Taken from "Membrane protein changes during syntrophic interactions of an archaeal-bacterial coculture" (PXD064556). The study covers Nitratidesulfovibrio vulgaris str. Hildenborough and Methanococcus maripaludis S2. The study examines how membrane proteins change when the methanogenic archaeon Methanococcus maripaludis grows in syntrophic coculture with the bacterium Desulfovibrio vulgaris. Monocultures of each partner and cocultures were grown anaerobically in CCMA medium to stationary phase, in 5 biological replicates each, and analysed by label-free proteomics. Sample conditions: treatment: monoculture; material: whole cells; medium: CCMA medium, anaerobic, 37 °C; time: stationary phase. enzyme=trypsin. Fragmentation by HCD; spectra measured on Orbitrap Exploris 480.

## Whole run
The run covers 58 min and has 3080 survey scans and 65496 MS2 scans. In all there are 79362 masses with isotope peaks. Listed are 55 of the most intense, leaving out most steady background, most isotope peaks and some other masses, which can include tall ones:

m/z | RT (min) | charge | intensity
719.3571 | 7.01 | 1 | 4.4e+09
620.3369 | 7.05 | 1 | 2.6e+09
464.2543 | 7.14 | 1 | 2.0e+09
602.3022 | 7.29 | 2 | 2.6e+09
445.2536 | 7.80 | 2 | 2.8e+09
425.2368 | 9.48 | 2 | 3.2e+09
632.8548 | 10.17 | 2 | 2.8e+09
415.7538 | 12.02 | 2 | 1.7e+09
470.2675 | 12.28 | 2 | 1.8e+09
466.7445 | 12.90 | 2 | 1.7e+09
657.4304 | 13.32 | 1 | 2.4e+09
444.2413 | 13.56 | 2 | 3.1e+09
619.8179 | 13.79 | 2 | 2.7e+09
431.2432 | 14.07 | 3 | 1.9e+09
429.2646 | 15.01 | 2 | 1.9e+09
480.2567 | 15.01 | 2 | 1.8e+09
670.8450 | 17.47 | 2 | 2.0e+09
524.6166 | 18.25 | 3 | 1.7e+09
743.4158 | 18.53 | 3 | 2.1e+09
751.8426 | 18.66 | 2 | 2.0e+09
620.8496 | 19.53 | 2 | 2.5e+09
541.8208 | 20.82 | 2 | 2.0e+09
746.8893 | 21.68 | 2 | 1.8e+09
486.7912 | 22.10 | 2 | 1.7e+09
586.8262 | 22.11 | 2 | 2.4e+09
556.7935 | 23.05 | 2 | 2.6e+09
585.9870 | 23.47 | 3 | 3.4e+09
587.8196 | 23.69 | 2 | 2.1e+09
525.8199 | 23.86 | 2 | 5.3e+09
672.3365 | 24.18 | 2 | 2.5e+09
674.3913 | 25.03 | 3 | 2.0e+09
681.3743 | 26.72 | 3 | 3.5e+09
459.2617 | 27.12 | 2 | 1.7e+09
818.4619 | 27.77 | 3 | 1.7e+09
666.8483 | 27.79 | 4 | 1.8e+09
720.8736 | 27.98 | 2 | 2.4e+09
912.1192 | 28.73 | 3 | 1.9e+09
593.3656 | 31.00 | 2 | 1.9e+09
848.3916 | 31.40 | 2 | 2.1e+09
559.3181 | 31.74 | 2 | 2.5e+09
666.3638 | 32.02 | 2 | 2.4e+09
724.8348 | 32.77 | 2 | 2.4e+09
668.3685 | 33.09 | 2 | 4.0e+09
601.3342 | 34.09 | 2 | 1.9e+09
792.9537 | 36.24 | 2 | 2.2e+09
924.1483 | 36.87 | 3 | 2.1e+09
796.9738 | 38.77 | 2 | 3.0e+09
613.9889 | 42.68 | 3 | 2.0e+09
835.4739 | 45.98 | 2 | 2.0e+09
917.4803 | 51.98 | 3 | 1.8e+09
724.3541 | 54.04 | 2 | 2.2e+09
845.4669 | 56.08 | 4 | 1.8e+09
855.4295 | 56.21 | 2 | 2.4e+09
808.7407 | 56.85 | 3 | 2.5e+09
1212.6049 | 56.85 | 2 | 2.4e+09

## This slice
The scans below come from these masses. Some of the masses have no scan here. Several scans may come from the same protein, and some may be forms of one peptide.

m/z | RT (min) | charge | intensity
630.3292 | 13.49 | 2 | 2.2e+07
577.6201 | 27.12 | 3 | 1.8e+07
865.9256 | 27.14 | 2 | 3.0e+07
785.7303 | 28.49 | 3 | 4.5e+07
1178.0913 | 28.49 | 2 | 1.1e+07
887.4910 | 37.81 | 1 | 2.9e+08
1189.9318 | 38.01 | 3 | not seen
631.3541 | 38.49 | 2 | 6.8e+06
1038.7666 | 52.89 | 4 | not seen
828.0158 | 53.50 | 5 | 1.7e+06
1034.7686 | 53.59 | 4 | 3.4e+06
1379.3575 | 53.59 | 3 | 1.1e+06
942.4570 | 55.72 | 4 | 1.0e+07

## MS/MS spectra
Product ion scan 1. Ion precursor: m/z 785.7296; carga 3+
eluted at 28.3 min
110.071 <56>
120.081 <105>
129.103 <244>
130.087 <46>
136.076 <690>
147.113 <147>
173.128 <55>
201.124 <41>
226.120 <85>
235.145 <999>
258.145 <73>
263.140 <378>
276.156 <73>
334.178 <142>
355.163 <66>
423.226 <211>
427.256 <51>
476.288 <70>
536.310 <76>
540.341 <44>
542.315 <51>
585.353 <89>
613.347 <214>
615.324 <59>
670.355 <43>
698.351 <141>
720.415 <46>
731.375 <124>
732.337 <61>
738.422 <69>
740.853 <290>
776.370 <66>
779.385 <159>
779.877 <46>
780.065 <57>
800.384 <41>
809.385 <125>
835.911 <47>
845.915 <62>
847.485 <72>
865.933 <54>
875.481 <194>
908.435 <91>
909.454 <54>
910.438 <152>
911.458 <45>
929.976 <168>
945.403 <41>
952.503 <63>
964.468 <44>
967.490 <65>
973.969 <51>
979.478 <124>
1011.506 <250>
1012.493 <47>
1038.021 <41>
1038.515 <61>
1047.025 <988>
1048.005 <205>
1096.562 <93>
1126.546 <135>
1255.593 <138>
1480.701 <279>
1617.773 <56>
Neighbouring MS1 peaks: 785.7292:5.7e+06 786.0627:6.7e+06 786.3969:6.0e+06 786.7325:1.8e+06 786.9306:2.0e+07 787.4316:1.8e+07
Best match: YVAYKIHPQEFAENEIFEK 99%
Source protein: Conserved hypothetical archaeal protein (MMP1070, Q6LYC1)
What each peak is: 110.07 [Imm-H] | 120.08 [Imm-F] | 129.10 [y1-H2O] | 130.09 [y1-NH3] | 136.08 [Imm-Y] | 147.11 [y1] | 226.12 [internal PQ] | 235.15 [a2] | 258.15 [y2-H2O] | 263.14 [b2] | 276.16 [y2] | 334.18 [b3] | 355.16 [internal PQE] | 423.23 [y3] | 476.29 [internal AYKI] | 536.31 [y4] | 615.32 [b10^2] | 698.35 [y17^3] | 720.42 [b6-H2O] | 731.38 [y18^3] | 732.34 [y12-NH3^2] | 738.42 [b6] | 740.85 [y12^2] | 800.38 [y13-H2O^2] | 809.39 [y13^2] | 845.92 [b14^2] | 847.49 [a7] | 865.93 [y14^2] | 875.48 [b7] | 908.44 [y7] | 910.44 [b15^2] | 929.98 [y15^2] | 979.48 [y8] | 1011.51 [y16^2] | 1038.02 [y17-H2O^2] | 1038.52 [y17-NH3^2] | 1047.03 [y17^2] | 1096.56 [y18^2] | 1126.55 [y9] | 1255.59 [y10] | 1480.70 [y12] | 1617.77 [y13]

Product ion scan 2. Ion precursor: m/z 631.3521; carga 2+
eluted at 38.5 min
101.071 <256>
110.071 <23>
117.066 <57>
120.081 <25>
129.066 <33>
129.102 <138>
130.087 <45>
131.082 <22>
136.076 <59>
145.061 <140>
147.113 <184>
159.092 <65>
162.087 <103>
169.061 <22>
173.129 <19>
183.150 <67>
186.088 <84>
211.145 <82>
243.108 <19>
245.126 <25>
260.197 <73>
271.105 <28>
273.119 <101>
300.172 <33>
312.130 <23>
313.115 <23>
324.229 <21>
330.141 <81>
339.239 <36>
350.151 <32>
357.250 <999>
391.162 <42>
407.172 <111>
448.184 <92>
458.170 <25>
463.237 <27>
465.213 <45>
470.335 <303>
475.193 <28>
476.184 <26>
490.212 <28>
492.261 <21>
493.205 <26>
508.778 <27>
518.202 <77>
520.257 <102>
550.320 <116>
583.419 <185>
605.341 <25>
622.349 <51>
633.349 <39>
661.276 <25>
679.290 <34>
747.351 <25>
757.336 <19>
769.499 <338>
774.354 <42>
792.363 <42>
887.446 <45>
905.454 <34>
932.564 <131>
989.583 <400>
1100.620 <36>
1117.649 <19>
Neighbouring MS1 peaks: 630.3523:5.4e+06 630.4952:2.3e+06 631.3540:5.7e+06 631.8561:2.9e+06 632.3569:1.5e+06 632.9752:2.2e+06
Best match: unassigned

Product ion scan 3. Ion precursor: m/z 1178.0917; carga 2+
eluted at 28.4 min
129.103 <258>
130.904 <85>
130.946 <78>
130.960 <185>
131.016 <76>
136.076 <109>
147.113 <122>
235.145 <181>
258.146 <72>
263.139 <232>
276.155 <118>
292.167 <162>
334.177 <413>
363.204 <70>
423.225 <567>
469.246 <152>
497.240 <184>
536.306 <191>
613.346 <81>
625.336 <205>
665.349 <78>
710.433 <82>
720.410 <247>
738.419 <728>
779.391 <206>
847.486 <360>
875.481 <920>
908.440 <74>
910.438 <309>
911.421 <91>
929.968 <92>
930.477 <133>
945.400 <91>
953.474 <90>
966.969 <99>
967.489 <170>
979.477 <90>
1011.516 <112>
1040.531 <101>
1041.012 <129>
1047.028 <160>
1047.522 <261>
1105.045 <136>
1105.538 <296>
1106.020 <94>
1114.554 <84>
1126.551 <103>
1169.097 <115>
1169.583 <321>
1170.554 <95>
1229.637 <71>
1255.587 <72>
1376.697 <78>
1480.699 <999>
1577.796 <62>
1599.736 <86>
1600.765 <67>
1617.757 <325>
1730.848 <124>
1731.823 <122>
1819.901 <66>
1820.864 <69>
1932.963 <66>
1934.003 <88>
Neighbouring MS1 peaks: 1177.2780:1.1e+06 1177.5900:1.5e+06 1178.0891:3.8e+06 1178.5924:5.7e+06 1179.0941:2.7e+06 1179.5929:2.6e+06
Same neutral mass as scan 1, in a different charge state and at about the same time. The peaks in common include scan 1's y8, y9, y10, y12, y13, y15^2, y16^2 and y17^2.
Best match: YVAYKIHPQEFAENEIFEK 99%
Source protein: Conserved hypothetical archaeal protein (MMP1070, Q6LYC1)
What each peak is: 129.10 [y1-H2O] | 136.08 [Imm-Y] | 147.11 [y1] | 235.15 [a2] | 258.15 [y2-H2O] | 263.14 [b2] | 276.16 [y2] | 292.17 [internal YK] | 334.18 [b3] | 363.20 [internal AYK] | 423.23 [y3] | 469.25 [a4] | 497.24 [b4] | 536.31 [y4] | 625.34 [b5] | 665.35 [y5] | 720.41 [b6-H2O] | 738.42 [b6] | 779.39 [y6] | 847.49 [a7] | 875.48 [b7] | 908.44 [y7] | 910.44 [b15^2] | 929.97 [y15^2] | 930.48 [y15^2 iso1] | 966.97 [b16^2] | 979.48 [y8] | 1011.52 [y16^2] | 1047.03 [y17^2] | 1047.52 [y17^2 iso1] | 1105.05 [b18^2] | 1105.54 [b18^2 iso1] | 1126.55 [y9] | 1169.10 [precursor-H2O^2] | 1169.58 [precursor-NH3^2] | 1229.64 [b10] | 1255.59 [y10] | 1376.70 [b11] | 1480.70 [y12] | 1599.74 [y13-H2O] | 1617.76 [y13] | 1730.85 [y14] | 1932.96 [b16]

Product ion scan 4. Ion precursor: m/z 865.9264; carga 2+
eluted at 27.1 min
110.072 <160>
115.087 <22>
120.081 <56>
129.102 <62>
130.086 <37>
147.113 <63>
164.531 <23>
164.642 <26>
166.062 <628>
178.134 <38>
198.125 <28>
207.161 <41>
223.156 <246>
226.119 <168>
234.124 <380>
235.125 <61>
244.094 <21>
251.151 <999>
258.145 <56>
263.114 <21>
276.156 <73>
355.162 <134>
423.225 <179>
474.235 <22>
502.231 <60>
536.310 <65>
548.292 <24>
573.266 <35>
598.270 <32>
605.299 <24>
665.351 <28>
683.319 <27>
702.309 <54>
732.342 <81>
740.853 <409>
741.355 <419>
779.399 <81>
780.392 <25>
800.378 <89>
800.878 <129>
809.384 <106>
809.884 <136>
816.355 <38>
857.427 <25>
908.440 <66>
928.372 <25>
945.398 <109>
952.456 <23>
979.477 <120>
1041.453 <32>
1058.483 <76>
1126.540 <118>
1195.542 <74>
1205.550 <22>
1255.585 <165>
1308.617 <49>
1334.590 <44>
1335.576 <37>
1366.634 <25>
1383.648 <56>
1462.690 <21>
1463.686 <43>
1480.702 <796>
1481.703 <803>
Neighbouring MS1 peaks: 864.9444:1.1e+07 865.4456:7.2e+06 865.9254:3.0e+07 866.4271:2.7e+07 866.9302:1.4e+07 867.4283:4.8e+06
Compared with scan 1, this peptide measures about 624.33 Da lighter. Recurring here: that scan's y4, y7, y8, y9, y10, y12, y12^2 and y13^2. Shifted by that mass, divided by the ion's charge: scan 1's b7 to 251.15 (b2 here), b15^2 to 598.27 (b10^2 here).
Best match: IHPQEFAENEIFEK 99%
Source protein: Conserved hypothetical archaeal protein (MMP1070, Q6LYC1)
What each peak is: 110.07 [Imm-H] | 120.08 [Imm-F] | 129.10 [y1-H2O] | 130.09 [y1-NH3] | 147.11 [y1] | 198.13 [internal PQ-CO] | 223.16 [a2] | 226.12 [internal PQ] | 244.09 [internal EN] | 251.15 [b2] | 258.15 [y2-H2O] | 276.16 [y2] | 355.16 [internal PQE] | 423.23 [y3] | 502.23 [internal PQEF] | 536.31 [y4] | 573.27 [internal PQEFA] | 598.27 [b10^2] | 665.35 [y5] | 683.32 [y11-H2O^2] | 702.31 [internal PQEFAE] | 732.34 [y12-NH3^2] | 740.85 [y12^2] | 741.36 [y12^2 iso1] | 779.40 [y6] | 800.38 [y13-H2O^2] | 800.88 [y13-NH3^2] | 809.38 [y13^2] | 809.88 [y13^2 iso1] | 908.44 [y7] | 952.46 [b8] | 979.48 [y8] | 1126.54 [y9] | 1195.54 [b10] | 1255.59 [y10] | 1308.62 [b11] | 1383.65 [y11] | 1462.69 [y12-H2O] | 1463.69 [y12-NH3] | 1480.70 [y12] | 1481.70 [y12 iso1]

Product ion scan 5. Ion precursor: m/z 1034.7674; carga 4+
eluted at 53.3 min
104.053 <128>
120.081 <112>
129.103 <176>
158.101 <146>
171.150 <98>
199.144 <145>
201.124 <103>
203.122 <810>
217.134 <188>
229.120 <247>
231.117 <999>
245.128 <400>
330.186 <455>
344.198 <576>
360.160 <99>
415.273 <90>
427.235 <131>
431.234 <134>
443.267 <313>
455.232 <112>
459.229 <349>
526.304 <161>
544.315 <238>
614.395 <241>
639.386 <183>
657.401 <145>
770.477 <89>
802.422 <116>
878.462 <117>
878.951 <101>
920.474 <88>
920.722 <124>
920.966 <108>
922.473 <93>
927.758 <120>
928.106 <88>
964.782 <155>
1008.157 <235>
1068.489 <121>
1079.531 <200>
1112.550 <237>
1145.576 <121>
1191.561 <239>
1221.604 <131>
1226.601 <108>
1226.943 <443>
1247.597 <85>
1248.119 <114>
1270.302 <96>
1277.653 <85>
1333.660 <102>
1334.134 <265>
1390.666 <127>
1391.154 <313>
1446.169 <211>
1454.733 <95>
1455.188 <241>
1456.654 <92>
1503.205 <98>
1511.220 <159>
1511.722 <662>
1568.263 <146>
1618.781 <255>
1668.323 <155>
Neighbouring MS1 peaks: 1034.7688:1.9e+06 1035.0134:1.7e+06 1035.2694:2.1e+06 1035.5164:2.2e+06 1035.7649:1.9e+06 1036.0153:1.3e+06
Best match: MVVEPFVVTILQNGDIFVHDYEESEENEKMPKKEI 90%
Source protein: Putative transcriptional regulatory protein MMP0086 (MMP0086, Q6M132)
What each peak is: 104.05 [Imm-M] | 120.08 [Imm-F] | 203.12 [a2] | 231.12 [b2] | 330.19 [b3] | 344.20 [internal PFV] | 431.23 [a4] | 443.27 [internal PFVV] | 459.23 [b4] | 544.32 [internal PFVVT] | 614.40 [y5] | 657.40 [internal PFVVTI] | 802.42 [b7] | 1226.60 [y31^3] | 1226.94 [y31^3 iso1] | 1247.60 [y20^2] | 1390.67 [y23^2] | 1511.22 [y25^2]

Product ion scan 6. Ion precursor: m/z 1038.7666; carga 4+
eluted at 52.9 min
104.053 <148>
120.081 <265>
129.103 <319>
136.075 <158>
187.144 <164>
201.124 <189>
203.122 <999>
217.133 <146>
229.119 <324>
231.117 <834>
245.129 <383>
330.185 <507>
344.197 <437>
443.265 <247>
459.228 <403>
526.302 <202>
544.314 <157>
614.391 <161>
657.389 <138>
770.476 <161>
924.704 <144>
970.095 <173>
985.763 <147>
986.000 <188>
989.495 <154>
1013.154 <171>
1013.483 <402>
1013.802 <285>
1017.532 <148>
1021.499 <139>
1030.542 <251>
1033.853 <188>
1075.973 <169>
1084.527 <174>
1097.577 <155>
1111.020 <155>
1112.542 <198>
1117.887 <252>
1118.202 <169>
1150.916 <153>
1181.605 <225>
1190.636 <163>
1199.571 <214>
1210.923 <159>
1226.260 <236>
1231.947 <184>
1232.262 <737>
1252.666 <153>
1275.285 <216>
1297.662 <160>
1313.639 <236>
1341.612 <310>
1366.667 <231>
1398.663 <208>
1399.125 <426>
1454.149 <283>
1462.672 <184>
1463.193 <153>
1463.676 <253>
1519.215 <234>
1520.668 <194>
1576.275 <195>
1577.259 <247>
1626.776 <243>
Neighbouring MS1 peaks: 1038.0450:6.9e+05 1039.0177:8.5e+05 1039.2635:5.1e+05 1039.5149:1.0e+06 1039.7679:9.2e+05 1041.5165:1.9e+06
Relative to scan 5, this peptide measures about 16.00 Da heavier. The peaks in common include scan 5's b2, b3, b4 and y5. Shifted by that mass, divided by the ion's charge: that scan's y23^2 to 1398.66, y25^2 to 1519.22, y31^3 to 1231.95.
Best match: MVVEPFVVTILQNGDIFVHDYEESEENEKM[Oxidation]PKKEI 90%
Source protein: Putative transcriptional regulatory protein MMP0086 (MMP0086, Q6M132)
What each peak is: 104.05 [Imm-M] | 120.08 [Imm-F] | 136.08 [Imm-Y] | 203.12 [a2] | 231.12 [b2] | 330.19 [b3] | 344.20 [internal PFV] | 443.27 [internal PFVV] | 459.23 [b4] | 544.31 [internal PFVVT] | 614.39 [y5] | 1013.15 [y25^3] | 1013.48 [y25^3 iso1] | 1075.97 [y17^2] | 1084.53 [y27^3] | 1199.57 [y30^3] | 1231.95 [y31^3] | 1341.61 [y22^2] | 1398.66 [y23^2] | 1454.15 [y24-NH3^2] | 1462.67 [y24^2] | 1519.22 [y25^2]

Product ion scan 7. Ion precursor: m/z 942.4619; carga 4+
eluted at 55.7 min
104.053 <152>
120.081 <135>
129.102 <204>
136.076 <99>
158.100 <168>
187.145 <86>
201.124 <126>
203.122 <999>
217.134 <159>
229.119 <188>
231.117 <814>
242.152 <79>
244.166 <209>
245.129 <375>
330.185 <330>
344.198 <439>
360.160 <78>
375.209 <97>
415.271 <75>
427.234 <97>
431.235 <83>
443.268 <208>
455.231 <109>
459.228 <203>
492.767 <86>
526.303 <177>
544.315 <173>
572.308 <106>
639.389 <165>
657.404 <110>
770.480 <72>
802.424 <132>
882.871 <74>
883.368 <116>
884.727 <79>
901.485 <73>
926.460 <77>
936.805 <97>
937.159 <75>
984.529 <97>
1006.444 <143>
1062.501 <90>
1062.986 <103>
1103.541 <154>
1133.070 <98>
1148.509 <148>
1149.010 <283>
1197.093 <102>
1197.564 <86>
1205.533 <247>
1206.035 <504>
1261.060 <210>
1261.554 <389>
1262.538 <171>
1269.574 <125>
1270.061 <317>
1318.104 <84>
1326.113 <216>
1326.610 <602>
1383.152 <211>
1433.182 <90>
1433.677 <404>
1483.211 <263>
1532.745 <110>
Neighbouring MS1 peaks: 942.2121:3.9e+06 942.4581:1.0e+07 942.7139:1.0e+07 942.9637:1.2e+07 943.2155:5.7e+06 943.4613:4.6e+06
Best match: MVVEPFVVTILQNGDIFVHDYEESEEN[Deamidated]EKMPK 40% / MVVEPFVVTILQN[Deamidated]GDIFVHDYEESEENEKMPK 25% / MVVEPFVVTILQNGDIFVHDYEESEENEKMPK selected as M+1 20%
The 1 Da shift has two readings: isotope or deamidation.
Source protein: Putative transcriptional regulatory protein MMP0086 (MMP0086, Q6M132)
What each peak is for the leading candidate: 104.05 [Imm-M] | 120.08 [Imm-F] | 129.10 [y1-H2O] | 136.08 [Imm-Y] | 201.12 [internal VT] | 203.12 [a2] | 217.13 [internal PF-CO] | 229.12 [internal VE] | 231.12 [b2] | 242.15 [internal LQ] | 244.17 [y2] | 245.13 [internal PF] | 330.19 [b3] | 344.20 [internal PFV] | 375.21 [y3] | 431.24 [a4] | 443.27 [internal PFVV] | 459.23 [b4] | 544.32 [internal PFVVT] | 657.40 [internal PFVVTI] | 802.42 [b7] | 883.37 [y14^2] | 884.73 [y22^3] | 901.49 [b8] | 984.53 [b9-H2O] | 1006.44 [y16^2] | 1062.99 [y17^2] | 1103.54 [y28^3] | 1149.01 [y19^2] | 1206.04 [y20^2] | 1261.06 [y21-H2O^2] | 1261.55 [y21-NH3^2] | 1270.06 [y21^2] | 1318.10 [y22-NH3^2] | 1326.61 [y22^2] | 1383.15 [y23^2] | 1433.68 [y24^2] | 1483.21 [y25^2] | 1532.75 [y26^2]

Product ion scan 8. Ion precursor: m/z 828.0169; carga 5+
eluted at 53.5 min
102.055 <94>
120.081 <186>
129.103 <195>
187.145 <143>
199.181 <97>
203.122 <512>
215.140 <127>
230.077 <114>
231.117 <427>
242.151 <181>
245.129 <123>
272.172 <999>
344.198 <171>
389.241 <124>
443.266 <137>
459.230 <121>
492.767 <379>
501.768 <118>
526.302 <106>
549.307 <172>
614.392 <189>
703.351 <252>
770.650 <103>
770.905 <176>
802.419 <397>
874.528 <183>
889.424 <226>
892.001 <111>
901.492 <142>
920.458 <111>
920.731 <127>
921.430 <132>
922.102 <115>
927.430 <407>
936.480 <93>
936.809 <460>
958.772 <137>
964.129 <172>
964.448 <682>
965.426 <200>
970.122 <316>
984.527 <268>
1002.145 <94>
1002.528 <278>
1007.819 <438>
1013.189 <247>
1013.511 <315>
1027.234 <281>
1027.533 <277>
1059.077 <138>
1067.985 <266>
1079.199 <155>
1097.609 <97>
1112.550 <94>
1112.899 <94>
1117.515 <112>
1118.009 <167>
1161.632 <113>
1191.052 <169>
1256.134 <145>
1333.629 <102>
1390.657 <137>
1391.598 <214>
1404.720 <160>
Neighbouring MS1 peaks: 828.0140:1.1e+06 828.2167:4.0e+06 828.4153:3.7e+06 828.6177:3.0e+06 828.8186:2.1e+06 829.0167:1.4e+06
Same neutral mass as scan 5, at another charge and at about the same time. Recurring here: scan 5's b2, b4, b7, y5 and y23^2.
Best match: MVVEPFVVTILQNGDIFVHDYEESEENEKMPKKEI 90%
Source protein: Putative transcriptional regulatory protein MMP0086 (MMP0086, Q6M132)
What each peak is: 102.06 [Imm-E] | 120.08 [Imm-F] | 203.12 [a2] | 231.12 [b2] | 344.20 [internal PFV] | 389.24 [y3] | 443.27 [internal PFVV] | 459.23 [b4] | 614.39 [y5] | 703.35 [b6] | 802.42 [b7] | 889.42 [y22^3] | 901.49 [b8] | 927.43 [y23^3] | 970.12 [y24^3] | 984.53 [b9-H2O] | 1002.53 [b9] | 1007.82 [y25^3] | 1067.99 [y17^2] | 1079.20 [y27^3] | 1097.61 [b10-H2O] | 1117.52 [y18^2] | 1118.01 [y18^2 iso1] | 1191.05 [y19^2] | 1333.63 [y22^2] | 1390.66 [y23^2]

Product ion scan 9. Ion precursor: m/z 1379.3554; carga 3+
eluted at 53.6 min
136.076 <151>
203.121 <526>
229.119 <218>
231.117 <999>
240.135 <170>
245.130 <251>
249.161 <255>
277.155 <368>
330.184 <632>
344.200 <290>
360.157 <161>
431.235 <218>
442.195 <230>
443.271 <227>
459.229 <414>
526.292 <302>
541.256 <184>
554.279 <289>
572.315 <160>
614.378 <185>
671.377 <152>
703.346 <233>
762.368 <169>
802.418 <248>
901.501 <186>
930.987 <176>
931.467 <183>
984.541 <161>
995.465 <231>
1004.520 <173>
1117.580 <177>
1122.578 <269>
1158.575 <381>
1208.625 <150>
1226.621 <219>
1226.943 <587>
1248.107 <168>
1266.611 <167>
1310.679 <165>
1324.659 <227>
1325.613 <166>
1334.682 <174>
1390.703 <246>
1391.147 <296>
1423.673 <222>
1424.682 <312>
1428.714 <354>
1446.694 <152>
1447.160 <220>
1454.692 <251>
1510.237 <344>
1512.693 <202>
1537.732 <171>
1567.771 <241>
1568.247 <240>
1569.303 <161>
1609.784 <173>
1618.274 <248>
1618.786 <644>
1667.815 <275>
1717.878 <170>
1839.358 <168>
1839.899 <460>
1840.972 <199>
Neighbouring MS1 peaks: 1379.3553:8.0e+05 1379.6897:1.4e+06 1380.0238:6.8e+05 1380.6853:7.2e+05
Same neutral mass as scan 8, at another charge and at about the same time. The peaks in common include that scan's b2, b4, b6, b7, b8 and y5.
Best match: MVVEPFVVTILQNGDIFVHDYEESEENEKMPKKEI 90%
Source protein: Putative transcriptional regulatory protein MMP0086 (MMP0086, Q6M132)
What each peak is: 136.08 [Imm-Y] | 203.12 [a2] | 231.12 [b2] | 330.18 [b3] | 344.20 [internal PFV] | 431.24 [a4] | 459.23 [b4] | 614.38 [y5] | 703.35 [b6] | 802.42 [b7] | 901.50 [b8] | 984.54 [b9-H2O] | 1454.69 [y24^2] | 1567.77 [y26^2] | 1609.78 [y27-NH3^2] | 1618.27 [y27^2] | 1618.79 [y27^2 iso1] | 1667.82 [y28^2]

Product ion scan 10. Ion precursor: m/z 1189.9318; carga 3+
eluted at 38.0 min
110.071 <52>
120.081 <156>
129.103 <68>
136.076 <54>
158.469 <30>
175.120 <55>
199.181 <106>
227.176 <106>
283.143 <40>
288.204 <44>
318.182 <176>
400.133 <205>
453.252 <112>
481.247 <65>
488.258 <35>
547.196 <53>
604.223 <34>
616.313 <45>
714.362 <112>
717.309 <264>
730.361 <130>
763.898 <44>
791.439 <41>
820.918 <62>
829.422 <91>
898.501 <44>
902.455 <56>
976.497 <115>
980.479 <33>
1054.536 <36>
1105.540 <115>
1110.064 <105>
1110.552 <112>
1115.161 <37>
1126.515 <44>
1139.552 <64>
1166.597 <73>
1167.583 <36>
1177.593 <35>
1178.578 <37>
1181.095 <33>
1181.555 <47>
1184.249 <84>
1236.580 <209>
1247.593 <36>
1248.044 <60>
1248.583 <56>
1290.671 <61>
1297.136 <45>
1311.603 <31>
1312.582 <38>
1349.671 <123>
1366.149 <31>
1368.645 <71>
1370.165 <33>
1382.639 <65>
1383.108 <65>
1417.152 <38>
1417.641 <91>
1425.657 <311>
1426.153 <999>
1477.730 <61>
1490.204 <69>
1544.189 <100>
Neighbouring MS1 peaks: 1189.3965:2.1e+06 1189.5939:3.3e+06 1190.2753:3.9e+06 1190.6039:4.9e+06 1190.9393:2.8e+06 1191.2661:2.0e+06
Best match: IIFSKSDQEEIHVNYSSLQIMEFVNQNAQR 99%
Source protein: Putative transcriptional regulatory protein MMP0086 (MMP0086, Q6M132)
What each peak is: 110.07 [Imm-H] | 120.08 [Imm-F] | 136.08 [Imm-Y] | 175.12 [y1] | 199.18 [a2] | 227.18 [b2] | 488.26 [y4] | 616.31 [y5] | 714.36 [b12^2] | 730.36 [y6] | 763.90 [b13^2] | 791.44 [b7] | 820.92 [b14^2] | 829.42 [y7] | 902.46 [b15^2] | 976.50 [y8] | 980.48 [b17-H2O^2] | 1105.54 [y9] | 1110.06 [b19^2] | 1139.55 [y19^2] | 1166.60 [b20^2] | 1177.59 [b10] | 1184.25 [precursor-NH3^3] | 1236.58 [y10] | 1290.67 [b11] | 1349.67 [y11] | 1370.17 [b23^2] | 1477.73 [y12] | 1490.20 [y25^2]

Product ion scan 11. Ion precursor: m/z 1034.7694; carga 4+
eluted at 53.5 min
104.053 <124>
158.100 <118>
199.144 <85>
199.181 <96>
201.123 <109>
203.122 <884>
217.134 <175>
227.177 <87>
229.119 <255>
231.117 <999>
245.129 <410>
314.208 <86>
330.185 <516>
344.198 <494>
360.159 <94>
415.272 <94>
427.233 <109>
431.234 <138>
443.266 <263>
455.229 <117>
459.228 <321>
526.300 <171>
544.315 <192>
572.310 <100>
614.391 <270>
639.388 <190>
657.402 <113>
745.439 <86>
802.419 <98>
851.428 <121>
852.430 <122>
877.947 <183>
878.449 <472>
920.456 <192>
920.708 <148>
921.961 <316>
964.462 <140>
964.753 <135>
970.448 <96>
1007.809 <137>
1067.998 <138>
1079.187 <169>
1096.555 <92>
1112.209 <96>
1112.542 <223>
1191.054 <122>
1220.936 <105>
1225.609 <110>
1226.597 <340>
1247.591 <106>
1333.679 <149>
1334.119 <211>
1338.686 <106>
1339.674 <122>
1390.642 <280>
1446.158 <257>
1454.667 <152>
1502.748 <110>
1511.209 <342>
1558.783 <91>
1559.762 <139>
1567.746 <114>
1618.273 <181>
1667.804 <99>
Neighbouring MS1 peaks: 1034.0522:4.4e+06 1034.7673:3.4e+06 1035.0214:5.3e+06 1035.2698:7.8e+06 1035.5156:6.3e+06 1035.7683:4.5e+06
Same neutral mass as scan 8, at another charge and at about the same time. Shared peaks include scan 8's b4, b7, y5, y17^2, y19^2, y23^2, y25^3 and y27^3.
Best match: MVVEPFVVTILQNGDIFVHDYEESEENEKMPKKEI 90%
Source protein: Putative transcriptional regulatory protein MMP0086 (MMP0086, Q6M132)
What each peak is: 104.05 [Imm-M] | 199.14 [internal VV] | 199.18 [internal IL-CO] | 201.12 [internal VT] | 203.12 [a2] | 217.13 [internal PF-CO] | 227.18 [internal IL] | 229.12 [internal VE] | 231.12 [b2] | 245.13 [internal PF] | 314.21 [internal VTI] | 330.19 [b3] | 344.20 [internal PFV] | 431.23 [a4] | 443.27 [internal PFVV] | 459.23 [b4] | 544.32 [internal PFVVT] | 614.39 [y5] | 657.40 [internal PFVVTI] | 745.44 [y6] | 802.42 [b7] | 1007.81 [y25^3] | 1068.00 [y17^2] | 1079.19 [y27^3] | 1112.21 [y28^3] | 1112.54 [y28^3 iso1] | 1191.05 [y19^2] | 1226.60 [y31^3] | 1247.59 [y20^2] | 1390.64 [y23^2] | 1446.16 [y24-NH3^2] | 1454.67 [y24^2] | 1511.21 [y25^2] | 1567.75 [b27^2] | 1618.27 [y27^2] | 1667.80 [y28^2]

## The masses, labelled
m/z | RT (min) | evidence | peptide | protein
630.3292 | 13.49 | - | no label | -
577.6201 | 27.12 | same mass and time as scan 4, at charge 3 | IHPQEFAENEIFEK | Conserved hypothetical archaeal protein (Q6LYC1)
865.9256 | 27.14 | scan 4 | IHPQEFAENEIFEK | Conserved hypothetical archaeal protein (Q6LYC1)
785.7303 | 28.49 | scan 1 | YVAYKIHPQEFAENEIFEK | Conserved hypothetical archaeal protein (Q6LYC1)
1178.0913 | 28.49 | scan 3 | YVAYKIHPQEFAENEIFEK | Conserved hypothetical archaeal protein (Q6LYC1)
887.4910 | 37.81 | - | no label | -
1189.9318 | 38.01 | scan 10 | IIFSKSDQEEIHVNYSSLQIMEFVNQNAQR | MMP0086
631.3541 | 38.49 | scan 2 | no label | -
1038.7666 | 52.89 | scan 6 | MVVEPFVVTILQNGDIFVHDYEESEENEKM[Oxidation]PKKEI | MMP0086
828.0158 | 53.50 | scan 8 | MVVEPFVVTILQNGDIFVHDYEESEENEKMPKKEI | MMP0086
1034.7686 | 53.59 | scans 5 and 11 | MVVEPFVVTILQNGDIFVHDYEESEENEKMPKKEI | MMP0086
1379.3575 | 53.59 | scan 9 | MVVEPFVVTILQNGDIFVHDYEESEENEKMPKKEI | MMP0086
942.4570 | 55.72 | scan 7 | MVVEPFVVTILQNGDIFVHDYEESEEN[Deamidated]EKMPK (uncertain) | MMP0086

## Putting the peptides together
- Scans 1, 3 and 4: 2 peptides of Conserved hypothetical archaeal protein (MMP1070, Q6LYC1). These scans cover residues 8-26 of its 210 residues.
- Scans 5, 6, 7, 8, 9, 10 and 11: 3 peptides of Putative transcriptional regulatory protein MMP0086 (MMP0086, Q6M132). These scans cover residues 80-109 and 115-149 of its 149 residues.